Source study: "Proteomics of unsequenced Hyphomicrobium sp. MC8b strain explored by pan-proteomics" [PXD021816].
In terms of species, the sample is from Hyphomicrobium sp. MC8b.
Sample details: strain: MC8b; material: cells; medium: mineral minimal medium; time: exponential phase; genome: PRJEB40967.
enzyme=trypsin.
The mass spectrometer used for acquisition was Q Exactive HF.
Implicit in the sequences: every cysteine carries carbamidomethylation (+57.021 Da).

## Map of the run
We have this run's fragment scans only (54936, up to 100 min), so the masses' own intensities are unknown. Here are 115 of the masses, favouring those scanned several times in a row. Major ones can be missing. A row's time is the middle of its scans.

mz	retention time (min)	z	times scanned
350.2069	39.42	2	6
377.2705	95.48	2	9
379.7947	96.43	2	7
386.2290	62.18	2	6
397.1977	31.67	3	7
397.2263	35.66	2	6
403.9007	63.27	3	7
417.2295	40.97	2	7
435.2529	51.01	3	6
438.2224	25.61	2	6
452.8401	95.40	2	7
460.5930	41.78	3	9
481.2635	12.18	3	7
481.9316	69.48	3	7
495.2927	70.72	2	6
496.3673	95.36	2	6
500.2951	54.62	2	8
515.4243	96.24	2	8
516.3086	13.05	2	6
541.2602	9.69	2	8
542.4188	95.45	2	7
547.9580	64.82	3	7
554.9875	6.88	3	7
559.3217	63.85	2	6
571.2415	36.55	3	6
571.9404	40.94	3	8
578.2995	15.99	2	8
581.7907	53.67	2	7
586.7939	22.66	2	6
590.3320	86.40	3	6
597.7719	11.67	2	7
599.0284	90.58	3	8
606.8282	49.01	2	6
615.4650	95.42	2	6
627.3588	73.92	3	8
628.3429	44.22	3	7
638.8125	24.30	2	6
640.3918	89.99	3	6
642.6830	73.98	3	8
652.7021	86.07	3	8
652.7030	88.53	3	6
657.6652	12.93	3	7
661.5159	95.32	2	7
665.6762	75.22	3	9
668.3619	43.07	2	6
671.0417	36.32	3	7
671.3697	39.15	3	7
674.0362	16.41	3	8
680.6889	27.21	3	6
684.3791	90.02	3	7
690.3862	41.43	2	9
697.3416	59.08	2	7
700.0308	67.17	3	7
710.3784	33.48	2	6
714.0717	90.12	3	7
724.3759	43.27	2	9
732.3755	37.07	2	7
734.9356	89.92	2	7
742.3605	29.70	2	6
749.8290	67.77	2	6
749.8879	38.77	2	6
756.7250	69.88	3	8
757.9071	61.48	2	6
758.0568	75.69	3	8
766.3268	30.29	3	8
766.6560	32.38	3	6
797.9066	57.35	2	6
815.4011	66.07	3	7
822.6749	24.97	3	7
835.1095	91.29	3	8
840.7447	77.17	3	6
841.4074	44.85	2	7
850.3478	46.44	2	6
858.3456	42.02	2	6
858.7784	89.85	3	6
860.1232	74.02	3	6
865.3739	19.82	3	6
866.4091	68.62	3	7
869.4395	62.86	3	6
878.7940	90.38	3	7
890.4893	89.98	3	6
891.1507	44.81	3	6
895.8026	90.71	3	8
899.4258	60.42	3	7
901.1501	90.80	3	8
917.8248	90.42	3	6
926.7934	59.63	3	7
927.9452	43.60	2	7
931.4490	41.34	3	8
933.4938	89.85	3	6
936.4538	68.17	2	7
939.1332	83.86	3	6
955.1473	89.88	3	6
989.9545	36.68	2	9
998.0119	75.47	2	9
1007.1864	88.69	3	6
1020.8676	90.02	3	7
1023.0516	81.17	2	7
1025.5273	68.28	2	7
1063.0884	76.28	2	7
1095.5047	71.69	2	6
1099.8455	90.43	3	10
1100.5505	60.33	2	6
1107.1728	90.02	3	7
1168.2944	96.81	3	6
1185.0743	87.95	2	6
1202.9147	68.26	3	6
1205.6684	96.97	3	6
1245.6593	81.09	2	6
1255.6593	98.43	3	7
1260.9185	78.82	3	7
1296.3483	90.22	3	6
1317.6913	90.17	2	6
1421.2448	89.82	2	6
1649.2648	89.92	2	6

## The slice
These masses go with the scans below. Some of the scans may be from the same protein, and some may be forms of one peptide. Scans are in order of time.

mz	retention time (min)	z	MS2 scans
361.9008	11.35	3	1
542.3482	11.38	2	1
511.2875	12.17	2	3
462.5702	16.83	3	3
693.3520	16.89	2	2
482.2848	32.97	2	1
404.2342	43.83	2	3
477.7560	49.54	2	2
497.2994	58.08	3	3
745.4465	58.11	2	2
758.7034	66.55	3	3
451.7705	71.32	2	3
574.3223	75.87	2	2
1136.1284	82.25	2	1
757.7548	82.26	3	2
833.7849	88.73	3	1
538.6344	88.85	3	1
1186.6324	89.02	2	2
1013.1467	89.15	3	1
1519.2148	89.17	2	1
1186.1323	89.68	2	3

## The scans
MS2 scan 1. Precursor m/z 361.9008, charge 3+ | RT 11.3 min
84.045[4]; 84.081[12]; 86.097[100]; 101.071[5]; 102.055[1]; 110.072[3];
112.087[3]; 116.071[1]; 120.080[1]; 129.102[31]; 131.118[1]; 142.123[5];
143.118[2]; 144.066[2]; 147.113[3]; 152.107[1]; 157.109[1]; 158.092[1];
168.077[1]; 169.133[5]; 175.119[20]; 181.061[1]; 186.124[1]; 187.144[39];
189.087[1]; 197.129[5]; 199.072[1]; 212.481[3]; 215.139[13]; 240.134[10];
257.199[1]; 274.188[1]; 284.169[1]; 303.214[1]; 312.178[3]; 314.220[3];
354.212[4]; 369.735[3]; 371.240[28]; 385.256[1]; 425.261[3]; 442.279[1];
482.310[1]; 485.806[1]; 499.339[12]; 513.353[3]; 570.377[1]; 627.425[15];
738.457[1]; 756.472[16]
Candidate: ITLEKKPVR
ID confidence: 99%
From: Phenylalanine--tRNA ligase beta subunit (pheT, A0A1I7MU44, Hyphomicrobium facile)
Matched peaks: E-H2O immonium 84.045 | K-NH3 immonium 84.081 | L/I immonium 86.097 | E immonium 102.055 | R-NH3 immonium 112.087 | y1-H2O 157.109 | y1-NH3 158.092 | y1 175.119 | y3 2+ 186.124 | a2 187.144 | b2-H2O 197.129 | b2 215.139 | internal-KK 257.199 | y2 274.188 | y5 2+ 314.220 | y3-NH3 354.212 | y6-H2O 2+ 369.735 | y3 371.240 | y4-NH3 482.310 | y8 2+ 485.806 | y4 499.339 | y5 627.425 | y6-H2O 738.457 | y6 756.472

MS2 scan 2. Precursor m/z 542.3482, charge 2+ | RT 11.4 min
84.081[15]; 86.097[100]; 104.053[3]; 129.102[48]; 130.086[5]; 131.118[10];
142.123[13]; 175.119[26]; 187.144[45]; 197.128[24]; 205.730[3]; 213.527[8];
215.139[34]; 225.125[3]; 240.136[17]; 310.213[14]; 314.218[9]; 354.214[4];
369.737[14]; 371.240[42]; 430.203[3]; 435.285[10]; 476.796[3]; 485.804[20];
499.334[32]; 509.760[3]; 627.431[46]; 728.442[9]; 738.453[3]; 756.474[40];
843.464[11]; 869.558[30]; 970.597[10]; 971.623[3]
Same neutral mass as scan 1, at another charge and at about the same time. Recurring here: scan 1's b2, y1, y3, y4, y5, y5 2+, y6 and y8 2+.
Candidate: ITLEKKPVR
ID confidence: 99%
From: Phenylalanine--tRNA ligase beta subunit (pheT, A0A1I7MU44, Hyphomicrobium facile)
Matched peaks: K-NH3 immonium 84.081 | L/I immonium 86.097 | y1 175.119 | a2 187.144 | b2-H2O 197.128 | b2 215.139 | b3-H2O 310.213 | y5 2+ 314.218 | y3-NH3 354.214 | y6-H2O 2+ 369.737 | y3 371.240 | y7 2+ 435.285 | y8-H2O 2+ 476.796 | y8 2+ 485.804 | y4 499.334 | y5 627.431 | y6 756.474 | y7 869.558 | y8 970.597

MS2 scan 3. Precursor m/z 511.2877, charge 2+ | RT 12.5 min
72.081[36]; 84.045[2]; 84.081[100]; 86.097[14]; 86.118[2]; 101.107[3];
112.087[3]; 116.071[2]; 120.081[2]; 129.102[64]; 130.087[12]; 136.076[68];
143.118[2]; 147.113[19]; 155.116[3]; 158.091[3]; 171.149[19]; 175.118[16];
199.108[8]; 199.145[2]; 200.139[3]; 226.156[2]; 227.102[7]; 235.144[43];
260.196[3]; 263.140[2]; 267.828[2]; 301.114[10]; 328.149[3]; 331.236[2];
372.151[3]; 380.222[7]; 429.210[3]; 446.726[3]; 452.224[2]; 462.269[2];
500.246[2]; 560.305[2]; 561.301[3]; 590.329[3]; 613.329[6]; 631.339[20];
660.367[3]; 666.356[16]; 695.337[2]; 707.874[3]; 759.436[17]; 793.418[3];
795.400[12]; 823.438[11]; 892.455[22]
Candidate: YVKANDALK
ID confidence: 99%
Matched peaks: V immonium 72.081 | K-NH3 immonium 84.081 | L/I immonium 86.097 | K immonium 101.107 | y1-H2O 129.102 | y1-NH3 130.087 | Y immonium 136.076 | y1 147.113 | internal-KA 200.139 | a2 235.144 | y2 260.196 | b2 263.140 | internal-AND 301.114 | y3 331.236 | internal-ANDA 372.151 | y7 2+ 380.222 | internal-KAND 429.210 | b4 462.269 | y5 560.305 | y6-H2O 613.329 | y6 631.339 | y7 759.436

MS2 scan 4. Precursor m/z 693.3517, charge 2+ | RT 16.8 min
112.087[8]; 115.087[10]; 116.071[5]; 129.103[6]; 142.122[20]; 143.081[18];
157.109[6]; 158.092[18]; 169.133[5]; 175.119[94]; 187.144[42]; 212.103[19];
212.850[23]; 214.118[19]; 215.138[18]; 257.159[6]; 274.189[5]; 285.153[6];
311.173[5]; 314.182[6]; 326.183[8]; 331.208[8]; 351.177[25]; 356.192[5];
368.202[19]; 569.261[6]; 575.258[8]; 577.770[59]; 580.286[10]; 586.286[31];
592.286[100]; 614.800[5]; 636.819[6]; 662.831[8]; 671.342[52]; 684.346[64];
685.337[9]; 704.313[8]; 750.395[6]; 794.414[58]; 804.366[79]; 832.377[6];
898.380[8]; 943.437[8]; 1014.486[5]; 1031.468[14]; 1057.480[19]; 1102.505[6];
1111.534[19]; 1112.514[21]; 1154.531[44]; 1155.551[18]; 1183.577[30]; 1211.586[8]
Candidate: LTPNRPDCTGVR
ID confidence: 99%
From: Phenylalanine--tRNA ligase beta subunit (pheT, A0A1I7MU44, Hyphomicrobium facile)
Matched peaks: R-NH3 immonium 112.087 | y1-H2O 157.109 | y1-NH3 158.092 | y1 175.119 | a2 187.144 | internal-PN 212.103 | b2 215.138 | y2-NH3 257.159 | y2 274.189 | y3-NH3 314.182 | y3 331.208 | internal-PNR 368.202 | y5-NH3 575.258 | y10-NH3 2+ 577.770 | internal-PNRPD 580.286 | y10 2+ 586.286 | y5 592.286 | precursor-H2O 2+ 684.346 | b7 794.414 | y7 804.366 | y8-NH3 943.437 | y9-NH3 1057.480 | b10 1112.514 | y10-NH3 1154.531 | b11 1211.586

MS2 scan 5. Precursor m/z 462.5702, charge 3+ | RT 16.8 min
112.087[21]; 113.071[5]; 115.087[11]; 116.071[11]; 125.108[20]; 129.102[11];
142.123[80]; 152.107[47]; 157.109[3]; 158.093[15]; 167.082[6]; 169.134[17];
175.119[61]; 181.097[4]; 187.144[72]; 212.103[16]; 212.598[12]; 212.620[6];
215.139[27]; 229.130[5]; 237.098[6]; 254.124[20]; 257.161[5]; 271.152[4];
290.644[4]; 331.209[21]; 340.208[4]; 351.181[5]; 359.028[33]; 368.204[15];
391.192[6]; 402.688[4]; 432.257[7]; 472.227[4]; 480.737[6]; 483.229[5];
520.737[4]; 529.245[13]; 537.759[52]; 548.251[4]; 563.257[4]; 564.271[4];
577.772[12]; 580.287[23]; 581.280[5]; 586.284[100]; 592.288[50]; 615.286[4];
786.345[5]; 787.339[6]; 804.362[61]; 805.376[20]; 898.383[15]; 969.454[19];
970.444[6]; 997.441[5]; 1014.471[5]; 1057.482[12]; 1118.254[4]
The same neutral mass as scan 4, in a different charge state and at about the same time. Recurring here: scan 4's b2, y1, y3, y5, y7 and y10 2+.
Candidate: LTPNRPDCTGVR
ID confidence: 99%
From: Phenylalanine--tRNA ligase beta subunit (pheT, A0A1I7MU44, Hyphomicrobium facile)
Matched peaks: R-NH3 immonium 112.087 | y1-H2O 157.109 | y1-NH3 158.093 | y1 175.119 | a2 187.144 | internal-PN 212.103 | b2 215.139 | y2-NH3 257.161 | internal-NR 271.152 | y3 331.209 | internal-PNR 368.204 | y10 3+ 391.192 | y7 2+ 402.688 | y4 432.257 | y8-NH3 2+ 472.227 | y8 2+ 480.737 | internal-NRPD 483.229 | y9-NH3 2+ 529.245 | y9 2+ 537.759 | b10-NH3 2+ 548.251 | y10-NH3 2+ 577.772 | internal-PNRPD 580.287 | y10 2+ 586.284 | y5 592.288 | y7-NH3 787.339 | y7 804.362 | y9-NH3 1057.482

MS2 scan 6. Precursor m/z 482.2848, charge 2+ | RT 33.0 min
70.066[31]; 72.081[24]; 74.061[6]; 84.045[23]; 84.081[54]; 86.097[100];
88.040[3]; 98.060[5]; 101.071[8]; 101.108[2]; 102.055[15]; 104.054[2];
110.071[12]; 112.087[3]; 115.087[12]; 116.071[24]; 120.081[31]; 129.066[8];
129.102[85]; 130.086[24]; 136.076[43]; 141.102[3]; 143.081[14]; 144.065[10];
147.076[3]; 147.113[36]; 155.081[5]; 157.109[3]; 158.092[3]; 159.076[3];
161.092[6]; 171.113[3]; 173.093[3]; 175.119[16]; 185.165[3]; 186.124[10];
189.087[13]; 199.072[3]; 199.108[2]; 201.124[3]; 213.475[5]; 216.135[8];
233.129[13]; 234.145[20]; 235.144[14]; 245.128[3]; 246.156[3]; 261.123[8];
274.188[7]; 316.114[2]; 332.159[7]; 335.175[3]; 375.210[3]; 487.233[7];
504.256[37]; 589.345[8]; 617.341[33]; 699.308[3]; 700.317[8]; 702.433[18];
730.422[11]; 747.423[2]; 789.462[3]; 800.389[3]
Candidate: RFAELLSK
ID confidence: 95%
From: diguanylate cyclase (SAMN04488557_3041, A0A1I7NRJ1, Hyphomicrobium facile)
Matched peaks: E-H2O immonium 84.045 | K-NH3 immonium 84.081 | L/I immonium 86.097 | K immonium 101.108 | E immonium 102.055 | R-NH3 immonium 112.087 | F immonium 120.081 | y1-H2O 129.102 | y1-NH3 130.086 | y1 147.113 | y2-H2O 216.135 | y2 234.145 | b3 375.210 | b4-NH3 487.233 | b4 504.256 | y5 589.345 | b5 617.341 | a6 702.433 | b6 730.422 | y7-H2O 789.462

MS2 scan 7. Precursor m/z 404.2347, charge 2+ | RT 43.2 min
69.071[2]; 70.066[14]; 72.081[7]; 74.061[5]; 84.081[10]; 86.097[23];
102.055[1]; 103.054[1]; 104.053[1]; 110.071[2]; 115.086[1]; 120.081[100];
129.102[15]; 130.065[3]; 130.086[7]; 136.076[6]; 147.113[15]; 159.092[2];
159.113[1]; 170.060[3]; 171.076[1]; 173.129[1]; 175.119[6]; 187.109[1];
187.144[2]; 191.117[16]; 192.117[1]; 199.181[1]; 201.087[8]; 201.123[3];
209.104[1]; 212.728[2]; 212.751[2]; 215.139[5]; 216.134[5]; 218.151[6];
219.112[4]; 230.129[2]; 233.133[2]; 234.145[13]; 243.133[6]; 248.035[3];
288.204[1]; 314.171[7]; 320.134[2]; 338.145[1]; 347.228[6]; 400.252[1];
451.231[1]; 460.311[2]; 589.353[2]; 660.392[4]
Against scan 6, this peptide measures about 156.10 Da lighter. Shared peaks include scan 6's y1, y2 and y5. Shifted by that mass: scan 6's b3 to 219.112 (b2 here).
Candidate: FAELLSK
ID confidence: 99%
From: diguanylate cyclase (SAMN04488557_3041, A0A1I7NRJ1, Hyphomicrobium facile)
Matched peaks: K-NH3 immonium 84.081 | L/I immonium 86.097 | E immonium 102.055 | F immonium 120.081 | y1-H2O 129.102 | y1-NH3 130.086 | y1 147.113 | internal-LS-CO 173.129 | a2 191.117 | internal-AE 201.087 | internal-LS 201.123 | internal-EL-CO 215.139 | y2-H2O 216.134 | b2 219.112 | y2 234.145 | internal-EL 243.133 | internal-AEL 314.171 | y3 347.228 | y4 460.311 | y5 589.353 | y6 660.392

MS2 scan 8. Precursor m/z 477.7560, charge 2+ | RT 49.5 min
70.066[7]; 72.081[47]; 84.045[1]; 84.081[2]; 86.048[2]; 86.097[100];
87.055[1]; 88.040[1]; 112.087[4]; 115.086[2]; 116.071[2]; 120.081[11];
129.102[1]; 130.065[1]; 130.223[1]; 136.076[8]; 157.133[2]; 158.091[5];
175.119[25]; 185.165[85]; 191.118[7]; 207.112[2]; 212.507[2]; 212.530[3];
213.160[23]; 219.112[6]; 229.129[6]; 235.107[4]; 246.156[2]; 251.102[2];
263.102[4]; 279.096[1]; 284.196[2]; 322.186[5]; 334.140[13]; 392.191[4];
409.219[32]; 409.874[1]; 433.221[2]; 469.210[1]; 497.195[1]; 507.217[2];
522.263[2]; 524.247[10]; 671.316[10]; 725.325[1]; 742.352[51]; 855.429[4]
Candidate: VISFDFAR
ID confidence: 40%
From: Phenylalanine--tRNA ligase beta subunit (pheT, A0A1I7MU44, Hyphomicrobium facile), if the peptide is right
Matched peaks: V immonium 72.081 | L/I immonium 86.097 | D immonium 88.040 | R-NH3 immonium 112.087 | F immonium 120.081 | y1-NH3 158.091 | y1 175.119 | a2 185.165 | internal-FA-CO 191.118 | internal-SF-CO 207.112 | b2 213.160 | internal-FA 219.112 | y2-NH3 229.129 | internal-SF 235.107 | y2 246.156 | internal-FD 263.102 | internal-DFA 334.140 | y6-NH3 725.325 | y6 742.352 | y7 855.429

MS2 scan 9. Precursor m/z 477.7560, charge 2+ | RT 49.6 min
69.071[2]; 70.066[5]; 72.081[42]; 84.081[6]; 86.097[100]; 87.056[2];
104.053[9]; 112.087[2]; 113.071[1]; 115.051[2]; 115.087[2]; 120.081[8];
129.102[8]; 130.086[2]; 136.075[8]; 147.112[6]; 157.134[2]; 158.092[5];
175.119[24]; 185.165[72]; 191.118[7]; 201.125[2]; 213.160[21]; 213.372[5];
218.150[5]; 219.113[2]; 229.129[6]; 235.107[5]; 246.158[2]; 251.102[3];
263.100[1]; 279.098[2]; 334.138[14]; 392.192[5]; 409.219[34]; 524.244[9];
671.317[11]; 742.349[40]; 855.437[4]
Candidate: VISFDFAR
ID confidence: 45%
From: Phenylalanine--tRNA ligase beta subunit (pheT, A0A1I7MU44, Hyphomicrobium facile), if the peptide is right
Matched peaks: V immonium 72.081 | L/I immonium 86.097 | R-NH3 immonium 112.087 | F immonium 120.081 | y1-NH3 158.092 | y1 175.119 | a2 185.165 | internal-FA-CO 191.118 | internal-IS 201.125 | b2 213.160 | internal-FA 219.113 | y2-NH3 229.129 | internal-SF 235.107 | y2 246.158 | internal-FD 263.100 | internal-DFA 334.138 | y6 742.349 | y7 855.437

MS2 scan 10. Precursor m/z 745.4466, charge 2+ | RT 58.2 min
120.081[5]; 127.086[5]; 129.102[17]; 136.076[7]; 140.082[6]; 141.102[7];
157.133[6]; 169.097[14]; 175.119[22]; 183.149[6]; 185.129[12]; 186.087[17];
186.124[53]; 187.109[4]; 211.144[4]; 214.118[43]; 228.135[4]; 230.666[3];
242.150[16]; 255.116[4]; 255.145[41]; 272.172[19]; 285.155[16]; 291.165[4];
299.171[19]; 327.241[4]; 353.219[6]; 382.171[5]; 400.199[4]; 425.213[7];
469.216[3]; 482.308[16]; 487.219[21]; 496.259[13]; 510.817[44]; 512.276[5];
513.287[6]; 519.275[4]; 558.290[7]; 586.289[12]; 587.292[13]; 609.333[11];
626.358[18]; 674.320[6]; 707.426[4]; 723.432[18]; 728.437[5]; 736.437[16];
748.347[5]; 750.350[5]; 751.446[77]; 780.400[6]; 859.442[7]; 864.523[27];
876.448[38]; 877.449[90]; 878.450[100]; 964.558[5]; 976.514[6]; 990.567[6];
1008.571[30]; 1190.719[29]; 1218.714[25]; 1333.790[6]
Candidate: IAGLDRIPATPLPR
ID confidence: 99%
From: Phenylalanine--tRNA ligase beta subunit (pheT, A0A1I7MU44, Hyphomicrobium facile)
Matched peaks: a2 157.133 | y1 175.119 | b2 185.129 | b3 242.150 | y2-NH3 255.145 | y2 272.172 | y4 482.308 | y9 2+ 510.817 | b6-NH3 609.333 | b6 626.358 | precursor-H2O 2+ 736.437 | y7 751.446 | y8 864.523 | b10-H2O 990.567 | b10 1008.571 | a12 1190.719 | b12 1218.714

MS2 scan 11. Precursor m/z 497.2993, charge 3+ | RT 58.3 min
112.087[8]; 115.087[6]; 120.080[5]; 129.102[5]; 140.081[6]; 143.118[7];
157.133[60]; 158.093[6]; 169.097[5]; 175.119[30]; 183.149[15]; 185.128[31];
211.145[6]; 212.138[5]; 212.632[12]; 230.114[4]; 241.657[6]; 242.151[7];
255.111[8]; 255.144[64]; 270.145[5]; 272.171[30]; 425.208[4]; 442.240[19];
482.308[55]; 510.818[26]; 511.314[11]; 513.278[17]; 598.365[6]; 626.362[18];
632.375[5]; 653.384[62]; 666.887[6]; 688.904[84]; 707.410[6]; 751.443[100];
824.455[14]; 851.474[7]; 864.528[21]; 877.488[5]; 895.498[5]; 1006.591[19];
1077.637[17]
The same neutral mass as scan 10, at another charge and at about the same time. Recurring here: scan 10's b3, b6, y1, y2, y4, y7, y8 and y9 2+.
Candidate: IAGLDRIPATPLPR
ID confidence: 99%
From: Phenylalanine--tRNA ligase beta subunit (pheT, A0A1I7MU44, Hyphomicrobium facile)
Matched peaks: R-NH3 immonium 112.087 | a2 157.133 | y1-NH3 158.093 | internal-PA 169.097 | y1 175.119 | internal-IP-CO 183.149 | b2 185.128 | internal-IP 211.145 | y4 2+ 241.657 | b3 242.151 | y2-NH3 255.144 | internal-PAT 270.145 | y2 272.171 | internal-GLDR 442.240 | y4 482.308 | y9 2+ 510.818 | a6 598.365 | b6 626.362 | y12 2+ 653.384 | y13 2+ 688.904 | y7 751.443 | y8 864.528

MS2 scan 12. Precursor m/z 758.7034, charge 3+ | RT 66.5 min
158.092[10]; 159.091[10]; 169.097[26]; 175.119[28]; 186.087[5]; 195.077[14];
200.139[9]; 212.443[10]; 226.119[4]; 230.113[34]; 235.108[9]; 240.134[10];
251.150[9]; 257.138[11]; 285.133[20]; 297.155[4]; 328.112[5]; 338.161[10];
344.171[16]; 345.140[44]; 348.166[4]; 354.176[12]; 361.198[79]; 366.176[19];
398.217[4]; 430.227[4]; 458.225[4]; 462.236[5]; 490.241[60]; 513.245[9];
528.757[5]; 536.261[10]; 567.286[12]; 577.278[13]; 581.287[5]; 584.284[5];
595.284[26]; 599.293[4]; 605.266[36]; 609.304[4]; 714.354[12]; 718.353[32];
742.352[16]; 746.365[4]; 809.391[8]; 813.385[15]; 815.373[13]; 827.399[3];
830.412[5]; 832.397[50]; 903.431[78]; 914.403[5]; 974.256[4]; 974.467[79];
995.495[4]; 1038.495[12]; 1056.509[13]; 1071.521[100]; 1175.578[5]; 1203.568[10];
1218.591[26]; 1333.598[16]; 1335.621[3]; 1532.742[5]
Candidate: no peptide assigned

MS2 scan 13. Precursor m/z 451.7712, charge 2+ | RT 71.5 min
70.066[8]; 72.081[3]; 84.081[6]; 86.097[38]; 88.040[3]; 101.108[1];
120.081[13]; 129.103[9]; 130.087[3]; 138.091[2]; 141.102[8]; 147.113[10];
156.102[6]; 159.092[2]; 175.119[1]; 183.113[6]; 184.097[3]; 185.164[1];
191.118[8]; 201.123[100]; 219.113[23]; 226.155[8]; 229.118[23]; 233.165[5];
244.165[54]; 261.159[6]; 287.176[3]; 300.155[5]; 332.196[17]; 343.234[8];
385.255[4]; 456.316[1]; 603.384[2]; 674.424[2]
Candidate: DLAFIVPK
ID confidence: 99%
From: Phenylalanine--tRNA ligase beta subunit (pheT, A0A1I7MU44, Hyphomicrobium facile)
Matched peaks: P immonium 70.066 | V immonium 72.081 | K-NH3 immonium 84.081 | L/I immonium 86.097 | a1 88.040 | K immonium 101.108 | F immonium 120.081 | y1-H2O 129.103 | y1-NH3 130.087 | y1 147.113 | internal-AF-CO 191.118 | a2 201.123 | internal-AF 219.113 | y2-H2O 226.155 | b2 229.118 | internal-FI-CO 233.165 | y2 244.165 | internal-FI 261.159 | b3 300.155 | internal-LAF 332.196 | y3 343.234 | y4 456.316 | y5 603.384 | y6 674.424

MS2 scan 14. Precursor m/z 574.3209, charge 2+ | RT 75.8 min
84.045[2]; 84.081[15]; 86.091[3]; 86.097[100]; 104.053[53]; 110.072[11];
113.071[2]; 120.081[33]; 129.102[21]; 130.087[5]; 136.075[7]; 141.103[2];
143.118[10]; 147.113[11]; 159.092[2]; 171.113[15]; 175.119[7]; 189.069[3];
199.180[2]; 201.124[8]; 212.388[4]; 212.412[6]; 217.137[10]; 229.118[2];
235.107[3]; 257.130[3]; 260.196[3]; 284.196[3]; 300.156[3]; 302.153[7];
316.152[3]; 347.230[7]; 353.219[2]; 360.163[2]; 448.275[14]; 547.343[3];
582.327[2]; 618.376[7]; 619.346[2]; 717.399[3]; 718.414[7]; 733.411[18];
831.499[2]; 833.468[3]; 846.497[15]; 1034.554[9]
Candidate: LGMLDAVTSLK
ID confidence: 99%
From: diguanylate cyclase (SAMN04488557_3041, A0A1I7NRJ1, Hyphomicrobium facile)
Matched peaks: K-NH3 immonium 84.081 | L/I immonium 86.097 | M immonium 104.053 | y1-H2O 129.102 | y1-NH3 130.087 | a2 143.118 | y1 147.113 | b2 171.113 | internal-GM 189.069 | internal-VT 201.124 | internal-LD 229.118 | y2 260.196 | internal-LDA 300.156 | b3 302.153 | y3 347.230 | y4 448.275 | y5 547.343 | y6 618.376 | y7 733.411 | y8 846.497 | y10 1034.554

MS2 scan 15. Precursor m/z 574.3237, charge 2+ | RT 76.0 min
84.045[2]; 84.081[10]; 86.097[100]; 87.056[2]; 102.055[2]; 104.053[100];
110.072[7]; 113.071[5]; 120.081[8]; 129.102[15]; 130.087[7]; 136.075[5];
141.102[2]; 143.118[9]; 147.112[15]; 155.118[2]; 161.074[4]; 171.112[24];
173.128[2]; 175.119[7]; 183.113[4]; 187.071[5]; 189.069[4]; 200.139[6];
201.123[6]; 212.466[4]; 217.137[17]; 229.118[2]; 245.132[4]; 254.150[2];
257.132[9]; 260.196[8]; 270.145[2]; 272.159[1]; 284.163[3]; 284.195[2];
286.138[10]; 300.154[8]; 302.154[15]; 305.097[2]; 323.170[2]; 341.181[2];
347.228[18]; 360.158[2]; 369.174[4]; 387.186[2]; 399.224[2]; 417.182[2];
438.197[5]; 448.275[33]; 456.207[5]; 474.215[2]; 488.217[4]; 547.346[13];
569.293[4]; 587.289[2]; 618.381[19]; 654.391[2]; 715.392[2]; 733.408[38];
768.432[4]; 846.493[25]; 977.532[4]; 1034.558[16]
Same precursor as scan 14 and at about the same time. Recurring here: scan 14's y2, y3, y4, y5, y6, y7, y8 and y10.
Candidate: LGMLDAVTSLK
ID confidence: 99%
From: diguanylate cyclase (SAMN04488557_3041, A0A1I7NRJ1, Hyphomicrobium facile)
Matched peaks: K-NH3 immonium 84.081 | L/I immonium 86.097 | M immonium 104.053 | y1-H2O 129.102 | y1-NH3 130.087 | a2 143.118 | y1 147.112 | internal-GM-CO 161.074 | b2 171.112 | internal-VT-CO 173.128 | internal-VT-H2O 183.113 | internal-DA 187.071 | internal-GM 189.069 | internal-VT 201.123 | internal-ML-CO 217.137 | internal-LD 229.118 | internal-ML 245.132 | internal-AVT-H2O 254.150 | y2 260.196 | internal-AVT 272.159 | internal-DAV 286.138 | internal-LDA 300.154 | b3 302.154 | y3 347.228 | internal-MLD 360.158 | internal-DAVT 387.186 | internal-LDAV 399.224 | internal-GMLD 417.182 | y4 448.275 | y5 547.346 | y6 618.381 | y7-H2O 715.392 | y7 733.408 | y8 846.493 | y9 977.532 | y10 1034.558

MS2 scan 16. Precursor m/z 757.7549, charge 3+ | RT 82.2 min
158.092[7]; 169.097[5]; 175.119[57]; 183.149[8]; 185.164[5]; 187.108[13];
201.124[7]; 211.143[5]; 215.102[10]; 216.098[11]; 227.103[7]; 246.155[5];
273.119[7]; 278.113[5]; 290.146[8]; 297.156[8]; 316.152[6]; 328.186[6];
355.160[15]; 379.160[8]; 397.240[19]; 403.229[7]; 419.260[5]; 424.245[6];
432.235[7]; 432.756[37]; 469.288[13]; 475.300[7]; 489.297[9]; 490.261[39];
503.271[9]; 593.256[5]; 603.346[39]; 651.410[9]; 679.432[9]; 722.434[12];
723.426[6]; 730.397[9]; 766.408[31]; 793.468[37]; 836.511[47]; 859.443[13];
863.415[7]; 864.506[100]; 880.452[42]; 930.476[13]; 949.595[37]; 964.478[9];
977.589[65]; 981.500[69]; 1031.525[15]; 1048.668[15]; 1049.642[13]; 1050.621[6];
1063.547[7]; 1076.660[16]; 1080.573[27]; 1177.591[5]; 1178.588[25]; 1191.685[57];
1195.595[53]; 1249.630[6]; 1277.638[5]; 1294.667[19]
Candidate: AAGLRPINALVDVTNYISLDR
ID confidence: 99%
From: Phenylalanine--tRNA ligase beta subunit (pheT, A0A1I7MU44, Hyphomicrobium facile)
Matched peaks: y1-NH3 158.092 | y1 175.119 | internal-PI-CO 183.149 | internal-VD-CO 187.108 | internal-VT 201.124 | internal-PI 211.143 | internal-VD 215.102 | internal-TN 216.098 | y2-NH3 273.119 | internal-NY 278.113 | y2 290.146 | internal-DVT 316.152 | internal-LVD 328.186 | internal-TNY 379.160 | b8 2+ 397.240 | y3 403.229 | b9-NH3 2+ 424.245 | b9 2+ 432.756 | b5 469.288 | b10 2+ 489.297 | y4 490.261 | y5 603.346 | y6 766.408 | b8 793.468 | a9 836.511 | b9 864.506 | y7 880.452 | a10 949.595 | y8-NH3 964.478 | b10 977.589 | y8 981.500 | a11 1048.668 | y9-NH3 1063.547 | b11 1076.660 | y9 1080.573 | y10-H2O 1177.591 | b12 1191.685 | y10 1195.595 | y11-NH3 1277.638 | y11 1294.667

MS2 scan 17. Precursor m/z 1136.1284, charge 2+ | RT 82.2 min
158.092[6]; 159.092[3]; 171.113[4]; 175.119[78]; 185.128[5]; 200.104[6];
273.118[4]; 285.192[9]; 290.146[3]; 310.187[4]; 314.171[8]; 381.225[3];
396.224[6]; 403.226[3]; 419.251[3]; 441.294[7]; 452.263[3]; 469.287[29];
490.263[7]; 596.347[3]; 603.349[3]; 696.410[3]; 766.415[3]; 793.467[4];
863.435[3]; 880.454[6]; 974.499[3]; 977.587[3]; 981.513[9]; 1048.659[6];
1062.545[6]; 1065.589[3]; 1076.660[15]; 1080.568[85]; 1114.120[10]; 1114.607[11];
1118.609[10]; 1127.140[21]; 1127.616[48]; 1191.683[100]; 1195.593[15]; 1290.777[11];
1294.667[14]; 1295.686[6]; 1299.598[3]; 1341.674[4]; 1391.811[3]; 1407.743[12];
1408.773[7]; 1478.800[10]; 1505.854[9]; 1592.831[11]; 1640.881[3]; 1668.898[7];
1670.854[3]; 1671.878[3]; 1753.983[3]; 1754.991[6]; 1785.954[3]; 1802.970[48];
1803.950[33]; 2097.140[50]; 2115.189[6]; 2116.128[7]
Same neutral mass as scan 16, at another charge and at about the same time. Shared peaks include that scan's y4, y5, y6, y7, y8, y9, y10 and y11.
Candidate: AAGLRPINALVDVTNYISLDR
ID confidence: 99%
From: Phenylalanine--tRNA ligase beta subunit (pheT, A0A1I7MU44, Hyphomicrobium facile)
Matched peaks: y1-NH3 158.092 | internal-GL 171.113 | y1 175.119 | internal-AL 185.128 | b3 200.104 | y2-NH3 273.118 | y2 290.146 | internal-VDV 314.171 | internal-PINA 396.224 | y3 403.226 | a5 441.294 | b5-NH3 452.263 | b5 469.287 | y4 490.263 | b12 2+ 596.347 | y5 603.349 | b14 2+ 696.410 | y6 766.415 | b8 793.467 | y7-NH3 863.435 | y7 880.454 | b10 977.587 | y8 981.513 | a11 1048.659 | y9-H2O 1062.545 | b11 1076.660 | y9 1080.568 | precursor-H2O 2+ 1127.140 | precursor-NH3 2+ 1127.616 | b12 1191.683 | y10 1195.593 | b13 1290.777 | y11 1294.667 | b14 1391.811 | y12 1407.743 | y13 1478.800 | b15 1505.854 | y14 1592.831 | b16 1668.898 | y16-NH3 1785.954 | y16 1802.970 | b20 2097.140

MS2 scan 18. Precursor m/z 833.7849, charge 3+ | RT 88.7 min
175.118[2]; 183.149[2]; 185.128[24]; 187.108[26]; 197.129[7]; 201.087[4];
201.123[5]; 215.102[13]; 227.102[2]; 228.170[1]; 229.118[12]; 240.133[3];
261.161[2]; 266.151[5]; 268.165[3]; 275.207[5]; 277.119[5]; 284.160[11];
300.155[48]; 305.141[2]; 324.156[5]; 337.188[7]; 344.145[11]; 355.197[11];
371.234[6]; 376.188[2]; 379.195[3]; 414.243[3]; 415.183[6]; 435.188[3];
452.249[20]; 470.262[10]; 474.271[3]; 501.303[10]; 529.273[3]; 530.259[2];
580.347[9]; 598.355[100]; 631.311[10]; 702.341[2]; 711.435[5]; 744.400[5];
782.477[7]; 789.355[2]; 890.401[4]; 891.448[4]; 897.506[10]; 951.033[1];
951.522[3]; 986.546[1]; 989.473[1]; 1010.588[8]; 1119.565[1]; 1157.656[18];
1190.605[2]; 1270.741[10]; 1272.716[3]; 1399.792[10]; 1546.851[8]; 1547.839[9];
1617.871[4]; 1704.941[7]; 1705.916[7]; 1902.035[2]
Candidate: ALDVEAPVSAFEIFLDALPPEKK
ID confidence: 99%
From: Phenylalanine--tRNA ligase beta subunit (pheT, A0A1I7MU44, Hyphomicrobium facile)
Matched peaks: b2 185.128 | internal-VS 187.108 | internal-PV 197.129 | internal-EA 201.087 | internal-LD-CO 201.123 | internal-DV 215.102 | internal-PE 227.102 | internal-LD 229.118 | internal-IF 261.161 | internal-PVS-H2O 266.151 | internal-APV 268.165 | y2 275.207 | internal-FE 277.119 | internal-PVS 284.160 | b3 300.155 | internal-PPE 324.156 | internal-PEK-H2O 337.188 | internal-DVE 344.145 | internal-PEK 355.197 | internal-FLD 376.188 | internal-DVEA 415.183 | internal-SAFE 435.188 | internal-PPEK 452.249 | y4 501.303 | y5-H2O 580.347 | y5 598.355 | internal-PVSAFE 631.311 | y6 711.435 | y7 782.477 | y8 897.506 | y17 2+ 951.033 | y18 2+ 986.546 | y9 1010.588 | y10 1157.656 | y11 1270.741 | y12 1399.792 | y13 1546.851

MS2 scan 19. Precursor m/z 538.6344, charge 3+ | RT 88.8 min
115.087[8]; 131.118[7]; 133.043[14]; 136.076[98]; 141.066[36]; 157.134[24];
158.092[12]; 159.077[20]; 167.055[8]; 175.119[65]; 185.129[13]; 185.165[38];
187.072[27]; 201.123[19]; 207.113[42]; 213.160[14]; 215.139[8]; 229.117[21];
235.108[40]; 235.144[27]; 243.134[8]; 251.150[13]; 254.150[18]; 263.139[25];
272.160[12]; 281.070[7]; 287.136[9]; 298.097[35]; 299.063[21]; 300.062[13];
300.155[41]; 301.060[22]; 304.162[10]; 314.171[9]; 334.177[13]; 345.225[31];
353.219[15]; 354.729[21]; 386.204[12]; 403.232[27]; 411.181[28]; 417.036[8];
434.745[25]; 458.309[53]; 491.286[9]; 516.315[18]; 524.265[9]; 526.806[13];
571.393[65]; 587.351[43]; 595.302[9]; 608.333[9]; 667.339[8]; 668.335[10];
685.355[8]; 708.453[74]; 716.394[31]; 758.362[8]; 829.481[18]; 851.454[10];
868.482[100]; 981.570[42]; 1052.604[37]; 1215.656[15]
Candidate: ADLVYAICHLLGLR
ID confidence: 99%
From: Methylenetetrahydrofolate reductase (SAMN04488557_4057, A0A1I7NWR0, Hyphomicrobium facile)
Matched peaks: C(cam) immonium 133.043 | Y immonium 136.076 | internal-AI-CO 157.134 | y1-NH3 158.092 | a2 159.077 | y1 175.119 | internal-AI 185.129 | internal-LV-CO 185.165 | b2 187.072 | internal-DL-CO 201.123 | internal-YA-CO 207.113 | internal-LV 213.160 | internal-DL 229.117 | internal-YA 235.108 | internal-VY-CO 235.144 | internal-HL 251.150 | internal-VY 263.139 | a3 272.160 | internal-CH 298.097 | b3 300.155 | internal-VYA 334.177 | y3 345.225 | y6 2+ 354.729 | internal-ICH 411.181 | y7 2+ 434.745 | y4 458.309 | y8 2+ 491.286 | internal-ICHL 524.265 | y9 2+ 526.806 | y5 571.393 | y10 2+ 608.333 | y6 708.453 | y7-NH3 851.454 | y7 868.482 | y8 981.570 | y9 1052.604 | y10 1215.656

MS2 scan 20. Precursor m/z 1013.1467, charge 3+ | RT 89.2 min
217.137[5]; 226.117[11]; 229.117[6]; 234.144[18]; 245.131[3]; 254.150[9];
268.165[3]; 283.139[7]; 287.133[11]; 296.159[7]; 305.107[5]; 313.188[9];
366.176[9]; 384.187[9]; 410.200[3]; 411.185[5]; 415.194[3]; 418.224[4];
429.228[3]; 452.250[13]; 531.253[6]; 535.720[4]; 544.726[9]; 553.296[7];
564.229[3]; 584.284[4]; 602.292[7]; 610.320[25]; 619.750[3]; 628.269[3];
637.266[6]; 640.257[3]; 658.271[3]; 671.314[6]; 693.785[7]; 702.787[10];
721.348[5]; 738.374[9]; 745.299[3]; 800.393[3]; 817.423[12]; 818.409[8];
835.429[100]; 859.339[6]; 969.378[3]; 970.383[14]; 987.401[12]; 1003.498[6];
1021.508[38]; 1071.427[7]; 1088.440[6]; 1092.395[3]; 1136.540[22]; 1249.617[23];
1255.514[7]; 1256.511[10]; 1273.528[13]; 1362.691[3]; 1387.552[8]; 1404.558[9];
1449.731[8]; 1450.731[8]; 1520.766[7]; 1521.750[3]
Candidate: QAIDDDSNQTGQMLASLLDWPQGTFASK
ID confidence: 99%
Matched peaks: internal-ML-CO 217.137 | internal-PQ 226.117 | internal-ID 229.117 | y2 234.144 | internal-ML 245.131 | internal-PQG 283.139 | internal-QTG 287.133 | b3-NH3 296.159 | b3 313.188 | internal-PQGT 384.187 | b4-H2O 410.200 | b4-NH3 411.185 | internal-LDW 415.194 | y8 2+ 418.224 | y4 452.250 | internal-PQGTF 531.253 | y5 553.296 | internal-PQGTFA 602.292 | y6 610.320 | b6-H2O 640.257 | b6 658.271 | y7-NH3 721.348 | y7 738.374 | b7 745.299 | y15 2+ 817.423 | y8-NH3 818.409 | y8 835.429 | b8 859.339 | b9-H2O 969.378 | b9-NH3 970.383 | b9 987.401 | y9-H2O 1003.498 | y9 1021.508 | b10-NH3 1071.427 | b10 1088.440 | y10 1136.540 | y11 1249.617 | b12-H2O 1255.514 | b12-NH3 1256.511 | b12 1273.528 | y12 1362.691 | b13-NH3 1387.552 | b13 1404.558 | y13 1449.731 | y13 isotope 1450.731 | y14 1520.766

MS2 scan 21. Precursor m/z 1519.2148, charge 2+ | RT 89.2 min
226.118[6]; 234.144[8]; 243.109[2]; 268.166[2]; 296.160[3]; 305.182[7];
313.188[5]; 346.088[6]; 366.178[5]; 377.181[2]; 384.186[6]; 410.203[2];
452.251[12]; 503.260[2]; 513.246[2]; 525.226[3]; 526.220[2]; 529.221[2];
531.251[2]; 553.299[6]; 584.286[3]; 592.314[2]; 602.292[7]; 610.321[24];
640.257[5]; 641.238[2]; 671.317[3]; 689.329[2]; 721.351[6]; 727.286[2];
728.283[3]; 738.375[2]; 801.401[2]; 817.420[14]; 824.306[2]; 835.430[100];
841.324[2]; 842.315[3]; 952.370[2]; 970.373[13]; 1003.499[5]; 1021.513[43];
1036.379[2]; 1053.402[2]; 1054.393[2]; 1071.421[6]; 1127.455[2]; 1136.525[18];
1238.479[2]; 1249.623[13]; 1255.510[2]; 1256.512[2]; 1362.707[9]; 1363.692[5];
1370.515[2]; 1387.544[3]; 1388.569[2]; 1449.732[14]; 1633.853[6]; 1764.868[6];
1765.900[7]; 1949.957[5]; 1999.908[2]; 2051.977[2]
The same neutral mass as scan 20, in a different charge state and at about the same time. Shared peaks include that scan's y7, y8, y9, y10, y11, y12, y13 and y15 2+.
Candidate: QAIDDDSNQTGQMLASLLDWPQGTFASK
ID confidence: 99%
Matched peaks: internal-PQ 226.118 | y2 234.144 | internal-NQ 243.109 | b3-NH3 296.160 | y3 305.182 | b3 313.188 | internal-DDD 346.088 | internal-GTFA 377.181 | internal-PQGT 384.186 | b4-H2O 410.203 | y4 452.251 | b5-H2O 525.226 | b5-NH3 526.220 | y5 553.299 | y6-H2O 592.314 | internal-PQGTFA 602.292 | y6 610.321 | b6-H2O 640.257 | b6-NH3 641.238 | y7-NH3 721.351 | b7-H2O 727.286 | b7-NH3 728.283 | y7 738.375 | y15 2+ 817.420 | y8 835.430 | b8-H2O 841.324 | b8-NH3 842.315 | b9-NH3 970.373 | y9-H2O 1003.499 | y9 1021.513 | b10-NH3 1071.421 | b11-H2O 1127.455 | y10 1136.525 | y11 1249.623 | b12-H2O 1255.510 | b12-NH3 1256.512 | y12 1362.707 | b13-NH3 1387.544 | y13 1449.732 | y15 1633.853 | y16 1764.868 | y18 1949.957 | b19-NH3 1999.908

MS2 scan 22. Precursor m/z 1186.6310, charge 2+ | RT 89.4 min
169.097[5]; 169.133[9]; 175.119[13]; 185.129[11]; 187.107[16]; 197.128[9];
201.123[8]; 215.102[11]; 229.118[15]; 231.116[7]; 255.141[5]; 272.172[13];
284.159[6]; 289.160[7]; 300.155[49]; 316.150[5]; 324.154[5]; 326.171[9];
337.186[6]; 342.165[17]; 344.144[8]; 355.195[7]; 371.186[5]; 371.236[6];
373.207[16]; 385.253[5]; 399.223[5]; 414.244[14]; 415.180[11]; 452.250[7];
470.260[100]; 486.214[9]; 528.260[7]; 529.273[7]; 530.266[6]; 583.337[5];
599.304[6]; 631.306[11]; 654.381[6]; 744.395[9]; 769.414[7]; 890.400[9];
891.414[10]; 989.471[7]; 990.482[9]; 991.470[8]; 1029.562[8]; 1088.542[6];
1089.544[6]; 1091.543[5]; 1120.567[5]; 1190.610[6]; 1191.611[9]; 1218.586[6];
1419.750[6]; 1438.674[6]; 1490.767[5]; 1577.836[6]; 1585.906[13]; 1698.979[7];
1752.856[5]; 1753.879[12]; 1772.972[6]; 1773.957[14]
Candidate: ALDVEAPVSAFEIFLDALPPEK selected as M+1
ID confidence: 99%
From: Phenylalanine--tRNA ligase beta subunit (pheT, A0A1I7MU44, Hyphomicrobium facile)
Matched peaks: b2 185.129 | internal-PVS 284.159 | b3 300.155 | internal-PPE 324.154 | internal-DVE 344.144 | y3-H2O 355.195 | y3 373.207 | b4 399.223 | internal-DVEA 415.180 | y4-H2O 452.250 | y4 470.260 | b5 528.260 | y5 583.337 | b6 599.304 | internal-PVSAFE 631.306 | y6 654.381 | y7 769.414 | y9 1029.562

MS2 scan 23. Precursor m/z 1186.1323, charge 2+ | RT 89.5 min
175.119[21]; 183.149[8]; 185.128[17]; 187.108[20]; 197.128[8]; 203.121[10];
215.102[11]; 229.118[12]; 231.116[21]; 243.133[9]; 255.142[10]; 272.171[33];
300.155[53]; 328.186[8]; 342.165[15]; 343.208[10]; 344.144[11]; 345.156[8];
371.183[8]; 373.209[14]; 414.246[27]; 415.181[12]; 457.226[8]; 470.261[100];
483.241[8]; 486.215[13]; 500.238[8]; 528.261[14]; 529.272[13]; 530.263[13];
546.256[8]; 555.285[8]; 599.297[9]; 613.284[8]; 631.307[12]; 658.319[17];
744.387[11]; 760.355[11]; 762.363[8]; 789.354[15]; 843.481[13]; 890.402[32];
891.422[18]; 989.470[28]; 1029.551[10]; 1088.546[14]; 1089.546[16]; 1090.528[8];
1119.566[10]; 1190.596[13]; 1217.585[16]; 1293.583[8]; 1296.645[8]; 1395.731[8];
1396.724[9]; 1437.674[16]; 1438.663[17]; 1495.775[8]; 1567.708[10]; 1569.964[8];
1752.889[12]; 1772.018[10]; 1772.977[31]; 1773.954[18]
Relative to scan 18, the neutral mass is about 128.08 Da lighter. Recurring here: scan 18's b2 and b3. Moved by the same mass: that scan's y5 to 470.261 (y4 here), y10 to 1029.551 (y9 here).
Candidate: ALDVEAPVSAFEIFLDALPPEK
ID confidence: 70%
From: Phenylalanine--tRNA ligase beta subunit (pheT, A0A1I7MU44, Hyphomicrobium facile), if the peptide is right
Matched peaks: b2 185.128 | b3 300.155 | internal-LDV 328.186 | internal-DVE 344.144 | y3 373.209 | internal-DVEA 415.181 | internal-LDVE 457.226 | y4 470.261 | b5 528.261 | b6 599.297 | internal-PVSAFE 631.307 | y9 1029.551 | y16 1772.977

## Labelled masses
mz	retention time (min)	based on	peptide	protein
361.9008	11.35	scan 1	ITLEKKPVR	pheT
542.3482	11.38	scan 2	ITLEKKPVR	pheT
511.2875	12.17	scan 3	YVKANDALK	-
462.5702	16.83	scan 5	LTPNRPDCTGVR	pheT
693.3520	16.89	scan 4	LTPNRPDCTGVR	pheT
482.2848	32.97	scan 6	RFAELLSK	diguanylate cyclase (A0A1I7NRJ1)
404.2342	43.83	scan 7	FAELLSK	diguanylate cyclase (A0A1I7NRJ1)
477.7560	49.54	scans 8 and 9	VISFDFAR (only a guess)	pheT, if the peptide is right
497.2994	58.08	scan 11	IAGLDRIPATPLPR	pheT
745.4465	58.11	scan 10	IAGLDRIPATPLPR	pheT
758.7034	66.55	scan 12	unknown	-
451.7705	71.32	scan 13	DLAFIVPK	pheT
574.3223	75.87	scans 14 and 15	LGMLDAVTSLK	diguanylate cyclase (A0A1I7NRJ1)
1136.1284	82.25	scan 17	AAGLRPINALVDVTNYISLDR	pheT
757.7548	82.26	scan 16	AAGLRPINALVDVTNYISLDR	pheT
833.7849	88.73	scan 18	ALDVEAPVSAFEIFLDALPPEKK	pheT
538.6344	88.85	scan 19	ADLVYAICHLLGLR	Methylenetetrahydrofolate reductase (A0A1I7NWR0)
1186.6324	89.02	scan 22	ALDVEAPVSAFEIFLDALPPEK selected as M+1	pheT
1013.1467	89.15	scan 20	QAIDDDSNQTGQMLASLLDWPQGTFASK	-
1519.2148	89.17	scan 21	QAIDDDSNQTGQMLASLLDWPQGTFASK	-
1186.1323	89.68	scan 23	ALDVEAPVSAFEIFLDALPPEK (uncertain)	pheT, if the peptide is right

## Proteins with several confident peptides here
- Scans 1, 2, 4, 5, 10, 11, 13, 16, 17, 18 and 22: 7 peptides of Phenylalanine--tRNA ligase beta subunit (pheT, A0A1I7MU44, Hyphomicrobium facile). These scans cover residues 105-113, 166-177, 248-268, 474-487, 682-704 and 723-730 of its 810 residues. Scans 8, 9 and 23 may belong here too.
- Scans 6, 7, 14 and 15: 3 peptides of diguanylate cyclase (SAMN04488557_3041, A0A1I7NRJ1, Hyphomicrobium facile). These scans cover residues 230-240 and 291-298 of its 395 residues.